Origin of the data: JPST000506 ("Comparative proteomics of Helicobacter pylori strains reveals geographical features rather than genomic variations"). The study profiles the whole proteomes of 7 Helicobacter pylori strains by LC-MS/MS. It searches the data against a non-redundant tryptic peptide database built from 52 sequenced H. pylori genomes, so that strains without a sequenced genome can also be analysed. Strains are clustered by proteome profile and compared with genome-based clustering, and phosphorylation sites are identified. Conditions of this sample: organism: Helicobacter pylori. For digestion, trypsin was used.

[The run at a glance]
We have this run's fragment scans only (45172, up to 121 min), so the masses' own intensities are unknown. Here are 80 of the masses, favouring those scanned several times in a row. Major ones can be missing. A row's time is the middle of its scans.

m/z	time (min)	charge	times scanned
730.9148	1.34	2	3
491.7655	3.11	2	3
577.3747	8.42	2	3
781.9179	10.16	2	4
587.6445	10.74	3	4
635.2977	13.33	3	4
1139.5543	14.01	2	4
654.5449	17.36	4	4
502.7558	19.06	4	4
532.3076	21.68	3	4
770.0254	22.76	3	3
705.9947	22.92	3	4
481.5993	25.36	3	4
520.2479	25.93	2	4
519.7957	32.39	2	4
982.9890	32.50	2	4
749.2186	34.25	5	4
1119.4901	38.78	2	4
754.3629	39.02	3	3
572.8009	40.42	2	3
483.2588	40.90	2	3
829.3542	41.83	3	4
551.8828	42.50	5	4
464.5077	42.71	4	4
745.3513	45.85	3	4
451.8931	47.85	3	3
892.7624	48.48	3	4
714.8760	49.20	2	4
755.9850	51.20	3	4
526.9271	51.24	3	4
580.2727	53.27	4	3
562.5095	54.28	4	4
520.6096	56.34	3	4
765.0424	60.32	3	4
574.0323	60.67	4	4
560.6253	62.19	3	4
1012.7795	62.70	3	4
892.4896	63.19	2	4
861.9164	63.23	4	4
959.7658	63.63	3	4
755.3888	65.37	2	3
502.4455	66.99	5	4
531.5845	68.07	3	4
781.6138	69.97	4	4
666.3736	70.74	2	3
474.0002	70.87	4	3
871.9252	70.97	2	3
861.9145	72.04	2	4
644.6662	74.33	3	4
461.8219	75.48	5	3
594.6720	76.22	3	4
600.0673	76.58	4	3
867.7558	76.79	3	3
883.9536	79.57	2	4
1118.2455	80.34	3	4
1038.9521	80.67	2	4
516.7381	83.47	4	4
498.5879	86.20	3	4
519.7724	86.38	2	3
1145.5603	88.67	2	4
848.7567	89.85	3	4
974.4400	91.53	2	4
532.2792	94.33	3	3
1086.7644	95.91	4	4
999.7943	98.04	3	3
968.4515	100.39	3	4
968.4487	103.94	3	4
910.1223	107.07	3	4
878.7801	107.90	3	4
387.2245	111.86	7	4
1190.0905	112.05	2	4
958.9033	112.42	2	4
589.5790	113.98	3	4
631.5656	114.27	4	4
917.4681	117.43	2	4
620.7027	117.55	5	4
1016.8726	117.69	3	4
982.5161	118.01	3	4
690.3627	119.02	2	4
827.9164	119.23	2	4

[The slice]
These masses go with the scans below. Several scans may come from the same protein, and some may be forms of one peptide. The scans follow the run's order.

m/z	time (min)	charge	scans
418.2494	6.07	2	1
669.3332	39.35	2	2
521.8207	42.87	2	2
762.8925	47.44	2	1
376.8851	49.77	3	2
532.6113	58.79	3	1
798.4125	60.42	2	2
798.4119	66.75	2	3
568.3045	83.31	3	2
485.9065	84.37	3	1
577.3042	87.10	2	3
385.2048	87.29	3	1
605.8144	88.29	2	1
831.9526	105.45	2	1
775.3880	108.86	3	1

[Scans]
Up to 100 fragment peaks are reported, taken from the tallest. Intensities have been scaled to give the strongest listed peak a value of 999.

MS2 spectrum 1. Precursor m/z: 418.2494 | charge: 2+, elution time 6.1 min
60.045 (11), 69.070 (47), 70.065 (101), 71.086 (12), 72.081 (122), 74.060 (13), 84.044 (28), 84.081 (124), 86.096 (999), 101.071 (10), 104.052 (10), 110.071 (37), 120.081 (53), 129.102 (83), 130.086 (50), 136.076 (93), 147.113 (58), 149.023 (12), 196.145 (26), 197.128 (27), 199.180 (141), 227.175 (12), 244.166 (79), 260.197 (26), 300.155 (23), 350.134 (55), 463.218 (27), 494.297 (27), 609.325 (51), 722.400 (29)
Sequences that fit:
1. ILDAYIK: probable, 90%
From: Type I restriction enzyme endonuclease subunit (F7218_02800, A0A7K1NZC9)
Ions assigned:
86.096,immonium L/I
199.180,a2
84.081,immonium K-NH3
136.076,immonium Y
129.102,y1-H2O
147.113,y1
350.134,internal DAY
609.325,y5
130.086,y1-NH3
494.297,y4
463.218,internal LDAY
260.197,y2
300.155,internal LDA
227.175,b2

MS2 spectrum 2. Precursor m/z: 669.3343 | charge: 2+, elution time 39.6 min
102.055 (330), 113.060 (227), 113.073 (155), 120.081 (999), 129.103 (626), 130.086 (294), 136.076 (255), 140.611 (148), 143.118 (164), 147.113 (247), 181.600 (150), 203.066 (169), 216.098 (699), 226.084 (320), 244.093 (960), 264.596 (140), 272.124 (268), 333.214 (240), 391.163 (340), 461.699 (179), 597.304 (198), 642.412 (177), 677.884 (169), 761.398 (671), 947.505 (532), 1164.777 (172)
Sequences that fit:
1. NEFSVAEEVSVK: probable, 85%
From: Type I restriction enzyme endonuclease subunit (F7218_02800, A0A7K1NZC9)
Ions assigned:
120.081,immonium F
244.093,b2
216.098,a2
761.398,y7
129.103,y1-H2O
947.505,y9
391.163,b3
102.055,immonium E
226.084,b2-H2O
130.086,y1-NH3
147.113,y1
333.214,y3

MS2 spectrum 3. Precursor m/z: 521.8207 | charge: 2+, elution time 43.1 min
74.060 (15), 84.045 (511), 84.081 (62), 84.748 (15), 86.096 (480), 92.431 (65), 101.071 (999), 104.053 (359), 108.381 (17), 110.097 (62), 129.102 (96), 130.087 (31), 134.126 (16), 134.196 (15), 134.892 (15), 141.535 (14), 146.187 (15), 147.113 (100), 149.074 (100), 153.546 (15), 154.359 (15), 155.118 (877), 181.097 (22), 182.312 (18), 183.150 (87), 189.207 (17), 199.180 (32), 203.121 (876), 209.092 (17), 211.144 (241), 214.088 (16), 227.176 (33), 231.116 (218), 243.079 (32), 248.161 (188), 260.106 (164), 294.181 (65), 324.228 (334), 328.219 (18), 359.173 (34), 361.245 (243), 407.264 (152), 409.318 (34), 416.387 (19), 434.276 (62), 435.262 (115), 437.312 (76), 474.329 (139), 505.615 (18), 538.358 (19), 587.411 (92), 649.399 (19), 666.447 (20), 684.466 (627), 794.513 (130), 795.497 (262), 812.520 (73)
Sequences that fit:
1. VMQPLLLTK: confident, 99%
From: Small ribosomal subunit protein uS9 (rpsI, P66637)
Ions assigned:
101.071,immonium Q
203.121,a2
684.466,y6
84.045,immonium Q-NH3
86.096,immonium L/I
104.053,immonium M
324.228,internal PLL
795.497,y7-NH3
361.245,y3
211.144,internal PL
231.116,b2
248.161,y2
260.106,internal MQ
474.329,y4
794.513,y7-H2O
147.113,y1
129.102,y1-H2O
587.411,y5
183.150,internal PL-CO
437.312,internal PLLL
812.520,y7
84.081,immonium K-NH3
359.173,b3
227.176,internal LL
199.180,internal LL-CO
130.087,y1-NH3
538.358,internal PLLLT
74.060,immonium T

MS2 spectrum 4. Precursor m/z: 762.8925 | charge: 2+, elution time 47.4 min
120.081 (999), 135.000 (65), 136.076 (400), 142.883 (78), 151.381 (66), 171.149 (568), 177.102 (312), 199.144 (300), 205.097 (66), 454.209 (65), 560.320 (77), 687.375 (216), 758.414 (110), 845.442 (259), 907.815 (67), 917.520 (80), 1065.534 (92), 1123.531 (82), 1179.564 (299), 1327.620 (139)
Sequences that fit:
1. VVFGGGYSAQAEALR: probable, 90%
From: Small ribosomal subunit protein uS9 (rpsI, P66637)
Ions assigned:
120.081,immonium F
171.149,a2
136.076,immonium Y
177.102,internal FG-CO
199.144,b2
1179.564,y12
845.442,y8
687.375,y6
758.414,y7
1065.534,y10
205.097,internal FG

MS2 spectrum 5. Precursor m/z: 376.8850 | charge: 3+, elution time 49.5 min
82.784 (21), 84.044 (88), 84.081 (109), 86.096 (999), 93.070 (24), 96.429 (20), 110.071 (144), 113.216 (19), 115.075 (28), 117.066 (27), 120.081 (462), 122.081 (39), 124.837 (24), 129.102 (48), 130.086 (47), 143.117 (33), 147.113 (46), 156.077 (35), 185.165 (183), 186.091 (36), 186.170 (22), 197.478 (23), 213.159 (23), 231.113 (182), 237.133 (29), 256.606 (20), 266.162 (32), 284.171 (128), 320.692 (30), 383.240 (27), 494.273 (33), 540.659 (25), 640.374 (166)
Sequences that fit:
1. EFLVGSLVHK: probable, 90%
From: Type I restriction enzyme endonuclease subunit (F7218_02800, A0A7K1NZC9)
Ions assigned:
86.096,immonium L/I
120.081,immonium F
185.165,internal LV-CO
640.374,y6
110.071,immonium H
284.171,y2
84.081,immonium K-NH3
84.044,immonium E-H2O
129.102,y1-H2O
130.086,y1-NH3
147.113,y1
266.162,y2-H2O
320.692,y6^2
237.133,internal VH
383.240,y3
213.159,internal LV
186.170,internal LV-CO iso1

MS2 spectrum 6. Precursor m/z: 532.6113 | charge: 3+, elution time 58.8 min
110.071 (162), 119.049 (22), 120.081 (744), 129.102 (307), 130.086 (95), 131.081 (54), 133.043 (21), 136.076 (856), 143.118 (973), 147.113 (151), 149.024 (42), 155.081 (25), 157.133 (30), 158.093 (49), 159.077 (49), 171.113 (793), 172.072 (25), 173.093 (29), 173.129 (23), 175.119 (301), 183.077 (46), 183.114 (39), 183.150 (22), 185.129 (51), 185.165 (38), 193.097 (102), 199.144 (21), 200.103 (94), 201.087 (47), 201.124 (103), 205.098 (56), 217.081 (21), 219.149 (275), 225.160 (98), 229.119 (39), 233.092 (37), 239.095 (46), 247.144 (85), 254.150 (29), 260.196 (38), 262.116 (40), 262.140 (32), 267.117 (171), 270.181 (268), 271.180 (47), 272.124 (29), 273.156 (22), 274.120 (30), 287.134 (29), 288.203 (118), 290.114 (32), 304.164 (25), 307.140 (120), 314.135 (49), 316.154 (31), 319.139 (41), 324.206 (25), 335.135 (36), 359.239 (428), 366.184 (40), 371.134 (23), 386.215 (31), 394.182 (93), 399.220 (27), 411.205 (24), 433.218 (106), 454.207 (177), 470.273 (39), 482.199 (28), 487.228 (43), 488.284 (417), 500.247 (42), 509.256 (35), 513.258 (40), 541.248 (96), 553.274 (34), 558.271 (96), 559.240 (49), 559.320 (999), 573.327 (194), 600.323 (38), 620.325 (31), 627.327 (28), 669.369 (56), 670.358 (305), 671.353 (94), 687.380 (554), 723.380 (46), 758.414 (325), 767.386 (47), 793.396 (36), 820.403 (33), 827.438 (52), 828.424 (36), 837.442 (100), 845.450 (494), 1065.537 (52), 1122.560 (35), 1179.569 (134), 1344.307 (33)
Compared with scan 4, the neutral mass is about 71.04 Da heavier. The peaks in common include that scan's y6, y7, y8, y10 and y12. Shifted by that mass: that scan's b2 to 270.181 (b3 here).
Sequences that fit:
1. AVVFGGGYSAQAEALR: confident, 99%
From: Small ribosomal subunit protein uS9 (rpsI, P66637)
Ions assigned:
559.320,y5
143.118,a2
136.076,immonium Y
171.113,b2
120.081,immonium F
687.380,y6
845.450,y8
359.239,y3
488.284,y4
758.414,y7
670.358,y6-NH3
175.119,y1
219.149,internal VF-CO
270.181,b3
1179.569,y12
288.203,y2
200.103,internal AQ
247.144,internal VF
205.098,internal FG
669.369,y6-H2O
131.081,internal SA-CO
1065.537,y10
827.438,y8-H2O
185.129,internal AL
159.077,internal SA
158.093,y1-NH3
271.180,y2-NH3
201.087,internal AE
183.077,internal AE-H2O
319.139,internal FGGG
262.116,internal FGG
470.273,y4-H2O
335.135,internal GGGY
828.424,y8-NH3
1122.560,y11
553.274,y11-NH3^2
820.403,b9-H2O
157.133,internal AL-CO
272.124,internal AEA
173.093,internal AE-CO
287.134,internal SAQ
172.072,internal GGG
304.164,internal VFG
199.144,internal VV

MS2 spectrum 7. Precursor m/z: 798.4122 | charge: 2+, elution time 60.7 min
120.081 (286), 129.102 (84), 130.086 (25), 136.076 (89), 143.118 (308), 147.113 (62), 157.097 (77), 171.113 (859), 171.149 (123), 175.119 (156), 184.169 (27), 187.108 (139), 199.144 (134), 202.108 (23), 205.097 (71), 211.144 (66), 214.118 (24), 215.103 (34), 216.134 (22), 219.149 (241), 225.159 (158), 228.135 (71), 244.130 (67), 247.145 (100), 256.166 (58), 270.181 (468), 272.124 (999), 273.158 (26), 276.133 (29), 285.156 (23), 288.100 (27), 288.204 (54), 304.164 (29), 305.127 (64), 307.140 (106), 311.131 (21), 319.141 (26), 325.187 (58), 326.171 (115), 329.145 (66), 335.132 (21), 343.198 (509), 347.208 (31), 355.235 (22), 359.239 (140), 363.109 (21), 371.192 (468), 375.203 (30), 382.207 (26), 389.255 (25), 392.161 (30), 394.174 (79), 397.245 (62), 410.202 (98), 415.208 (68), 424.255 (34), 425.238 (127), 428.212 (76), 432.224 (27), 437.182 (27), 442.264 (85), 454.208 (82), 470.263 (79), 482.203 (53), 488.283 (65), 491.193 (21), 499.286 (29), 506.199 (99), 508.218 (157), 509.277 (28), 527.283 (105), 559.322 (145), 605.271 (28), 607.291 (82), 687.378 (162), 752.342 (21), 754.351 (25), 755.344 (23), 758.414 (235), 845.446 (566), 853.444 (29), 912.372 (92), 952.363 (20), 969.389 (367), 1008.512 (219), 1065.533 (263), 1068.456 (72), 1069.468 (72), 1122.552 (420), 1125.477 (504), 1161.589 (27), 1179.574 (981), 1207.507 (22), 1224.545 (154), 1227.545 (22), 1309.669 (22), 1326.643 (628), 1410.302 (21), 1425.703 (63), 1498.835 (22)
The same neutral mass as scan 6, in a different charge state, but 2 min later. The peaks in common include that scan's y4, y5, y6, y7, y8, y10, y11 and y12.
Sequences that fit:
1. AVVFGGGYSAQAEALR: confident, 99%
From: Small ribosomal subunit protein uS9 (rpsI, P66637)
Ions assigned:
272.124,internal AEA
1179.574,y12
171.113,b2
1326.643,y13
845.446,y8
270.181,b3
1122.552,y11
143.118,a2
120.081,immonium F
1065.533,y10
219.149,internal VF-CO
758.414,y7
1008.512,y9
687.378,y6
175.119,y1
559.322,y5
359.239,y3
199.144,internal VV
171.149,internal VV-CO
247.145,internal VF
136.076,immonium Y
205.097,internal FG
329.145,internal QAE
488.283,y4
1425.703,y14
288.204,y2
304.164,internal VFG
319.141,internal FGGG

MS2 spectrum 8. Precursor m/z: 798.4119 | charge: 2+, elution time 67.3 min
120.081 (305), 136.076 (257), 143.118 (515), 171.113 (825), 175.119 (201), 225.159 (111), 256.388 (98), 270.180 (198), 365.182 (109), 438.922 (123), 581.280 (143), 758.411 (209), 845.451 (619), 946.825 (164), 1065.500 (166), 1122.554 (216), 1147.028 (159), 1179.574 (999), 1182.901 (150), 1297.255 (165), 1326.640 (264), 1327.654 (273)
The same precursor as scan 7, but 7 min later. Recurring here: scan 7's b2, b3, y1, y7, y8, y11, y12 and y13.
Sequences that fit:
1. AVVFGGGYSAQAEALR: probable, 90%
From: Small ribosomal subunit protein uS9 (rpsI, P66637)
Ions assigned:
1179.574,y12
171.113,b2
845.451,y8
143.118,a2
120.081,immonium F
1327.654,y13 iso1
1326.640,y13
136.076,immonium Y
1122.554,y11
758.411,y7
175.119,y1
270.180,b3
581.280,y12-H2O^2

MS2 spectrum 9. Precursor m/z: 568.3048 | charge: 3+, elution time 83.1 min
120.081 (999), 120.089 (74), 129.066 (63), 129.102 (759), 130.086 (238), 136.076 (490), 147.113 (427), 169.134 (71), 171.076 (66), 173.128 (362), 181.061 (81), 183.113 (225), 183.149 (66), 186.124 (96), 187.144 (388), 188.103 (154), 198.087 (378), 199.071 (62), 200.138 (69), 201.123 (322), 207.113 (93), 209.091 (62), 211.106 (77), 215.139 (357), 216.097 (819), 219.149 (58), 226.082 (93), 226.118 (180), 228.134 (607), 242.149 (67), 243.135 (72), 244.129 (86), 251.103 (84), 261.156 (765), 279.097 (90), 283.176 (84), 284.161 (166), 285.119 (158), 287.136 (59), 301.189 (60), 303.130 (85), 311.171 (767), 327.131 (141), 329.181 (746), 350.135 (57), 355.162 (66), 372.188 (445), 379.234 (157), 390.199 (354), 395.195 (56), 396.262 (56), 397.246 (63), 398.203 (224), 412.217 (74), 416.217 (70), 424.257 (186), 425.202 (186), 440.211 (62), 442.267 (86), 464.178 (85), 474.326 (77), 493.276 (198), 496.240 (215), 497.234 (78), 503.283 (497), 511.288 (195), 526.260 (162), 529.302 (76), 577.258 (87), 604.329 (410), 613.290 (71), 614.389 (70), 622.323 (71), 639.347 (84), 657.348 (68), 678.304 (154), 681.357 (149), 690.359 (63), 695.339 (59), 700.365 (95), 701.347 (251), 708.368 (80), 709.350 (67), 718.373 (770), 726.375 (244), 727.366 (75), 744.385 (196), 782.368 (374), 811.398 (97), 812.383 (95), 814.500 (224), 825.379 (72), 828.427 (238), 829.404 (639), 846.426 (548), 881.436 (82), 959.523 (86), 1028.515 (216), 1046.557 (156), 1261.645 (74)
Sequences that fit:
1. INTISQSLQNTLENK: confident, 99%
From: Hop family outer membrane protein HopA (hopA, A0AAE7P718)
Ions assigned:
216.097,internal NT
718.373,y6
311.171,b3-H2O
261.156,y2
129.102,y1-H2O
329.181,b3
829.404,y7-NH3
228.134,b2
846.426,y7
503.283,y4
372.188,y3-H2O
147.113,y1
604.329,y5
187.144,internal TI-CO
198.087,internal NT-H2O
173.128,internal IS-CO
215.139,internal TI
390.199,y3
201.123,internal IS
701.347,y6-NH3
726.375,b7-H2O
130.086,y1-NH3
828.427,y7-H2O
183.113,internal IS-H2O
744.385,b7
511.288,b5-H2O
424.257,b4-H2O
285.119,internal SQS-H2O
1046.557,y9
188.103,internal NT-CO
700.365,y6-H2O
959.523,y8
244.129,y2-NH3
442.267,b4
303.130,internal SQS
639.347,b6-H2O
211.106,b2-NH3
529.302,b5
727.366,b7-NH3
1261.645,y11
243.135,internal LE
622.323,y11-H2O^2
416.217,internal NTIS
200.138,a2
657.348,b6
242.149,internal LQ
301.189,a3
Likely also present: YDANITFVSQAAYDK, 3+, precursor 569.27. Ions: b2 279.097, b3 350.135, y3 425.202, b4 464.178, y4 496.240, b5 577.258, y6 695.339, y7 782.368, b7 825.379, y8 881.436

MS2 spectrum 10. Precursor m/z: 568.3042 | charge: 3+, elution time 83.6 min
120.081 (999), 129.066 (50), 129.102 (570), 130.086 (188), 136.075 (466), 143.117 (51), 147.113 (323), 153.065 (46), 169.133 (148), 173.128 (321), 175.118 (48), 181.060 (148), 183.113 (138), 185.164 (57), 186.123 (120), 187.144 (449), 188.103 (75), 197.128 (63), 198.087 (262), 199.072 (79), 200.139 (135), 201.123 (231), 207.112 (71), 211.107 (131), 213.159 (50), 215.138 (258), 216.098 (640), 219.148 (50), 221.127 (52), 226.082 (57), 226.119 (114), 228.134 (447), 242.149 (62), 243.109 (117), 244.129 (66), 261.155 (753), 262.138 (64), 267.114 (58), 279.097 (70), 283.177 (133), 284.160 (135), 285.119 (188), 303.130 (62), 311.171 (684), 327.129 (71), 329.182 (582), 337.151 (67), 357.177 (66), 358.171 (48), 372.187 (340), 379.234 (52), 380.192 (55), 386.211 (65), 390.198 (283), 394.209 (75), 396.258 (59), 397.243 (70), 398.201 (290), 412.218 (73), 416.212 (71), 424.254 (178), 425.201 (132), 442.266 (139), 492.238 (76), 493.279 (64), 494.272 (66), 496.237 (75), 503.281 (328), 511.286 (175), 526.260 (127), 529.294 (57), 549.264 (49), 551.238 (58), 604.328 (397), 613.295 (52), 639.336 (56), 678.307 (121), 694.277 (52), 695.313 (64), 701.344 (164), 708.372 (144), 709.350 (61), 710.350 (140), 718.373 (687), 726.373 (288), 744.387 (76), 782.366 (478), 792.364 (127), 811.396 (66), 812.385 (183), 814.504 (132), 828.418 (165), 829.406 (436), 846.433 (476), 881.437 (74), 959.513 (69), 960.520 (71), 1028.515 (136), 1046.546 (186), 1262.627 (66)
The same precursor as scan 9. Recurring here: scan 9's y2, y3, y4, y5, y6, y7, y8 and y9.
Sequences that fit:
1. INTISQSLQNTLENK: confident, 99%
From: Hop family outer membrane protein HopA (hopA, A0AAE7P718)
Ions assigned:
261.155,y2
718.373,y6
311.171,b3-H2O
216.098,internal NT
329.182,b3
129.102,y1-H2O
846.433,y7
187.144,internal TI-CO
228.134,b2
829.406,y7-NH3
604.328,y5
372.187,y3-H2O
503.281,y4
147.113,y1
173.128,internal IS-CO
726.373,b7-H2O
390.198,y3
198.087,internal NT-H2O
215.138,internal TI
201.123,internal IS
285.119,internal SQS-H2O
130.086,y1-NH3
1046.546,y9
424.254,b4-H2O
511.286,b5-H2O
828.418,y7-H2O
701.344,y6-NH3
442.266,b4
183.113,internal IS-H2O
200.139,a2
211.107,b2-NH3
243.109,internal QN
744.387,b7
188.103,internal NT-CO
960.520,y8 iso1
416.212,internal NTIS
959.513,y8
244.129,y2-NH3
357.177,internal LEN
197.128,internal TI-H2O
303.130,internal SQS
242.149,internal LQ
529.294,b5
Likely also present: YDANITFVSQAAYDK, 3+, precursor 569.27. Ions: y2 262.138, b2 279.097, y3 425.201, y4 496.237, b6 678.307, y7 782.366, y8 881.437

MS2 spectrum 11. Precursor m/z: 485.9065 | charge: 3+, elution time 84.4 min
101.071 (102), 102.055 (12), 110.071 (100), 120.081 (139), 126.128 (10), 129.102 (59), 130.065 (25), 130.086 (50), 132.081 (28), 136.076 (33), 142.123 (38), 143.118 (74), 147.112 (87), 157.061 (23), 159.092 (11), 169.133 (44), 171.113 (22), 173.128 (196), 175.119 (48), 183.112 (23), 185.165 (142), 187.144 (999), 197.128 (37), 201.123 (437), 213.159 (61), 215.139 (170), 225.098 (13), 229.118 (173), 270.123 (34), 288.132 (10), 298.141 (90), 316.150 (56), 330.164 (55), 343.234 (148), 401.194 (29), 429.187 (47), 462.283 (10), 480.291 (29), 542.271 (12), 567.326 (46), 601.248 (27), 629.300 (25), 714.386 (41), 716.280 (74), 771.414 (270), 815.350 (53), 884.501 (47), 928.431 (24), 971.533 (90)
Sequences that fit:
1. EWIVLVDEC[Carbamidomethyl]HR: probable, 90%
From: Type I restriction enzyme endonuclease subunit (F7218_02800, A0A7K1NZC9)
Ions assigned:
110.071,immonium H
716.280,y5
815.350,y6
175.119,y1
601.248,y4
928.431,y7
102.055,a1
159.092,immonium W
288.132,a2

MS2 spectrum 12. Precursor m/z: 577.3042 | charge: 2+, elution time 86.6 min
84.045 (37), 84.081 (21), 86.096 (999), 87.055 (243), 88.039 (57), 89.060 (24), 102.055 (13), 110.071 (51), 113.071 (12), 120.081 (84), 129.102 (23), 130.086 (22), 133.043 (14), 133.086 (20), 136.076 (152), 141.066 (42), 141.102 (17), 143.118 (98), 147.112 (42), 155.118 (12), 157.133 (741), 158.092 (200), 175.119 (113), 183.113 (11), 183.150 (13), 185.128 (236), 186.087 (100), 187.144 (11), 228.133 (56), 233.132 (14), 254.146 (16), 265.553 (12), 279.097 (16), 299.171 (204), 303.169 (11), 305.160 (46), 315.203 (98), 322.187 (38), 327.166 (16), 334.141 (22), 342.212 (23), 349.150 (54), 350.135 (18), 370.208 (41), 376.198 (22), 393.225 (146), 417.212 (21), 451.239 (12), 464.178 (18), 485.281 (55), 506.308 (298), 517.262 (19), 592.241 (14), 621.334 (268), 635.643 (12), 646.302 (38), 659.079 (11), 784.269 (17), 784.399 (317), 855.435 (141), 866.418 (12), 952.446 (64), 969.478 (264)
Sequences that fit:
1. ALNAYDIAFR: confident, 99%
From: Small ribosomal subunit protein uS9 (rpsI, P66637)
Ions assigned:
86.096,immonium L/I
157.133,a2
784.399,y6
506.308,y4
621.334,y5
969.478,y8
87.055,immonium N
185.128,b2
299.171,b3
158.092,y1-NH3
136.076,immonium Y
393.225,y3
855.435,y7
175.119,y1
186.087,internal NA
120.081,immonium F
952.446,y8-NH3
88.039,immonium D
228.133,internal LN
349.150,internal NAY
305.160,y2-NH3
370.208,b4
322.187,y2
342.212,a4
376.198,y3-NH3
464.178,internal NAYD
350.135,internal AYD
279.097,internal YD

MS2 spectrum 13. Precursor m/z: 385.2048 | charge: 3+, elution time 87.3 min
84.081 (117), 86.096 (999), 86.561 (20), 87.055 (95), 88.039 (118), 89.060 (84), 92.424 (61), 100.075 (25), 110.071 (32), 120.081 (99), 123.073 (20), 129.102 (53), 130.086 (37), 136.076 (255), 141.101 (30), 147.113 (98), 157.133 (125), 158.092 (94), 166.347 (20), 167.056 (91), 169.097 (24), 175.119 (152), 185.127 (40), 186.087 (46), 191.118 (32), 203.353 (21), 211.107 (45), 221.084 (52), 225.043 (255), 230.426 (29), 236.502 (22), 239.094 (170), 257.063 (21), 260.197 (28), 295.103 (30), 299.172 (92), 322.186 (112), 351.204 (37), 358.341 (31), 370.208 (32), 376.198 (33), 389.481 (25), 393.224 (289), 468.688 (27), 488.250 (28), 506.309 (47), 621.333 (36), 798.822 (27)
The same neutral mass as scan 12, at another charge. The peaks in common include that scan's b2, b3, b4, y1, y2, y3, y4 and y5.
Sequences that fit:
1. ALNAYDIAFR: confident, 99%
From: Small ribosomal subunit protein uS9 (rpsI, P66637)
Ions assigned:
86.096,immonium L/I
393.224,y3
136.076,immonium Y
175.119,y1
157.133,a2
88.039,immonium D
322.186,y2
120.081,immonium F
87.055,immonium N
158.092,y1-NH3
299.172,b3
506.309,y4
186.087,internal NA
185.127,b2
621.333,y5
376.198,y3-NH3
370.208,b4

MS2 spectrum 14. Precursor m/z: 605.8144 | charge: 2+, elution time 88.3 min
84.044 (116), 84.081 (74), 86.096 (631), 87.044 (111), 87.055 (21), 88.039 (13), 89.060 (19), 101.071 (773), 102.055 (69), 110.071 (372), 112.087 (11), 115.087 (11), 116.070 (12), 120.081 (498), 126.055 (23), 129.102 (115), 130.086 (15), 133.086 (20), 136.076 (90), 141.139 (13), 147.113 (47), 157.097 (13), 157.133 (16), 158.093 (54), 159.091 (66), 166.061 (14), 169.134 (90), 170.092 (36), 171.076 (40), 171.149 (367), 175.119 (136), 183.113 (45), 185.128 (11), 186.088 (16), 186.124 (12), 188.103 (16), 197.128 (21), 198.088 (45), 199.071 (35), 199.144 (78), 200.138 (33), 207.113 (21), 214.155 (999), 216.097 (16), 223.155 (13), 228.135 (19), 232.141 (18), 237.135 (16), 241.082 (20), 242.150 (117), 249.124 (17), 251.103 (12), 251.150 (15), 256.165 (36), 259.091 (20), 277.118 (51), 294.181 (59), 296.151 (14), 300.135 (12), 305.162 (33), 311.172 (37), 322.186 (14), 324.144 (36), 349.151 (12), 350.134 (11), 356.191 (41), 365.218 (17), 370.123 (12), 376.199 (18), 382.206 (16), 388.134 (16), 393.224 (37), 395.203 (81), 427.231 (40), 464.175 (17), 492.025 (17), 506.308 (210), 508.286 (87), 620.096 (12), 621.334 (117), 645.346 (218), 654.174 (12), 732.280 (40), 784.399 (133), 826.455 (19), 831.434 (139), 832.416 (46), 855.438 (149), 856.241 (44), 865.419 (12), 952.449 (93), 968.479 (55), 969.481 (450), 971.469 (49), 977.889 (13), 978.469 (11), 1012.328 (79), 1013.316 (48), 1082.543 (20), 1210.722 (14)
Against scan 12, the neutral mass is about 57.02 Da heavier. The peaks in common include that scan's y1, y2, y3, y4, y5, y6, y7 and y8. Moved by the same mass: that scan's b2 to 242.150, b3 to 356.191, b4 to 427.231.
Sequences that fit:
1. [Carbamidomethyl]-ALNAYDIAFR: likely, 70%
From: Small ribosomal subunit protein uS9 (rpsI, P66637), if the peptide is right
Ions assigned:
214.155,a2
101.071,a1
86.096,immonium L/I
120.081,immonium F
969.481,y8
506.308,y4
855.438,y7
175.119,y1
784.399,y6
242.150,b2
621.334,y5
952.449,y8-NH3
136.076,immonium Y
158.093,y1-NH3
356.191,b3
427.231,b4
393.224,y3
311.172,y5^2
305.162,y2-NH3
200.138,internal LN-CO
87.055,immonium N
228.135,internal LN
376.199,y3-NH3
464.175,internal NAYD
186.088,internal NA
157.133,internal IA-CO
322.186,y2
88.039,immonium D
349.151,internal NAY
185.128,internal IA
350.134,internal AYD
112.087,immonium R-NH3

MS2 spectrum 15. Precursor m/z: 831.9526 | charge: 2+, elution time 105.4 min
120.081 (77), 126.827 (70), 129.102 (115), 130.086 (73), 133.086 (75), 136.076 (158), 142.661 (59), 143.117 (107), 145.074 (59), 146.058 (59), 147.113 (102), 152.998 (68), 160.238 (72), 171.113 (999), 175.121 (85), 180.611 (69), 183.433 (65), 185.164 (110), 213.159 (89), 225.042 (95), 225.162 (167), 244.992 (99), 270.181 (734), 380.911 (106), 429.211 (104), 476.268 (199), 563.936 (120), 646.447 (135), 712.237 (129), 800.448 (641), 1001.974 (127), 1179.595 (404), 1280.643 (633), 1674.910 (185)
Sequences that fit:
1. VAVITSYEPNITDLK: confident, 99%
From: a variant or close relative of Type I restriction enzyme endonuclease subunit (F7218_02800, A0A7K1NZC9)
Ions assigned:
171.113,b2
270.181,b3
800.448,y7
1280.643,y11
1179.595,y10
476.268,y4
136.076,immonium Y
129.102,y1-H2O
185.164,internal VI-CO
143.117,a2
147.113,y1
213.159,internal VI
130.086,y1-NH3

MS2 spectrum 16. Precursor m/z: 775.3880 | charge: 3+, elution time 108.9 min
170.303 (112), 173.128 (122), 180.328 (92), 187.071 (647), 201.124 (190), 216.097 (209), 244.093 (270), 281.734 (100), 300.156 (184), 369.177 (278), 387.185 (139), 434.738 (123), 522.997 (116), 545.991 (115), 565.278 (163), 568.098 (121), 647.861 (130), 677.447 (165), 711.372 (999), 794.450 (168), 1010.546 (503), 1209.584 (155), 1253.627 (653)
Sequences that fit:
1. GELSINEQSLN[Deamidated]QWLGGHEAIK: possible, 60%
2. GELSINEQSLNQ[Deamidated]WLGGHEAIK: unlikely, 20%
3. GELSIN[Deamidated]EQSLNQWLGGHEAIK: unlikely, 5%
From: Small ribosomal subunit protein uS9 (rpsI, P66637)
Ions assigned (first sequence):
711.372,y7
1253.627,y11
187.071,b2
1010.546,y9
369.177,b4-H2O
244.093,internal NE
216.097,internal QS
201.124,internal LS
300.156,b3
387.185,b4
173.128,internal LS-CO

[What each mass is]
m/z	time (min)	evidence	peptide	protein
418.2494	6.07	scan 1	ILDAYIK	Type I restriction enzyme endonuclease subunit (A0A7K1NZC9)
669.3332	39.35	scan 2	NEFSVAEEVSVK	Type I restriction enzyme endonuclease subunit (A0A7K1NZC9)
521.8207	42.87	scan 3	VMQPLLLTK	rpsI
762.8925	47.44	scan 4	VVFGGGYSAQAEALR	rpsI
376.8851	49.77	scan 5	EFLVGSLVHK	Type I restriction enzyme endonuclease subunit (A0A7K1NZC9)
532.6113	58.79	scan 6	AVVFGGGYSAQAEALR	rpsI
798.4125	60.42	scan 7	AVVFGGGYSAQAEALR	rpsI
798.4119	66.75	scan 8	AVVFGGGYSAQAEALR	rpsI
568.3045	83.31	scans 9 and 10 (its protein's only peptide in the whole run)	INTISQSLQNTLENK	hopA (rests on one peptide)
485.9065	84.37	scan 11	EWIVLVDEC[Carbamidomethyl]HR	Type I restriction enzyme endonuclease subunit (A0A7K1NZC9)
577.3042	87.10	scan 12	ALNAYDIAFR	rpsI
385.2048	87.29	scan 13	ALNAYDIAFR	rpsI
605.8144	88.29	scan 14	[Carbamidomethyl]-ALNAYDIAFR (uncertain)	rpsI, if the peptide is right
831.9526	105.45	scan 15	VAVITSYEPNITDLK	a variant or close relative of Type I restriction enzyme endonuclease subunit (A0A7K1NZC9)
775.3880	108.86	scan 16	GELSINEQSLN[Deamidated]QWLGGHEAIK (uncertain)	rpsI

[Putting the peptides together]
- Scans 1, 2, 5, 11 and 15: 5 peptides of Type I restriction enzyme endonuclease subunit (F7218_02800, A0A7K1NZC9) or of its close relatives.
- Scans 3, 4, 6, 7, 8, 12, 13 and 16: 5 peptides of Small ribosomal subunit protein uS9 (rpsI, P66637). These scans cover residues 24-44, 47-55, 64-79 and 85-94 of its 129 residues. Scan 14 may belong here too.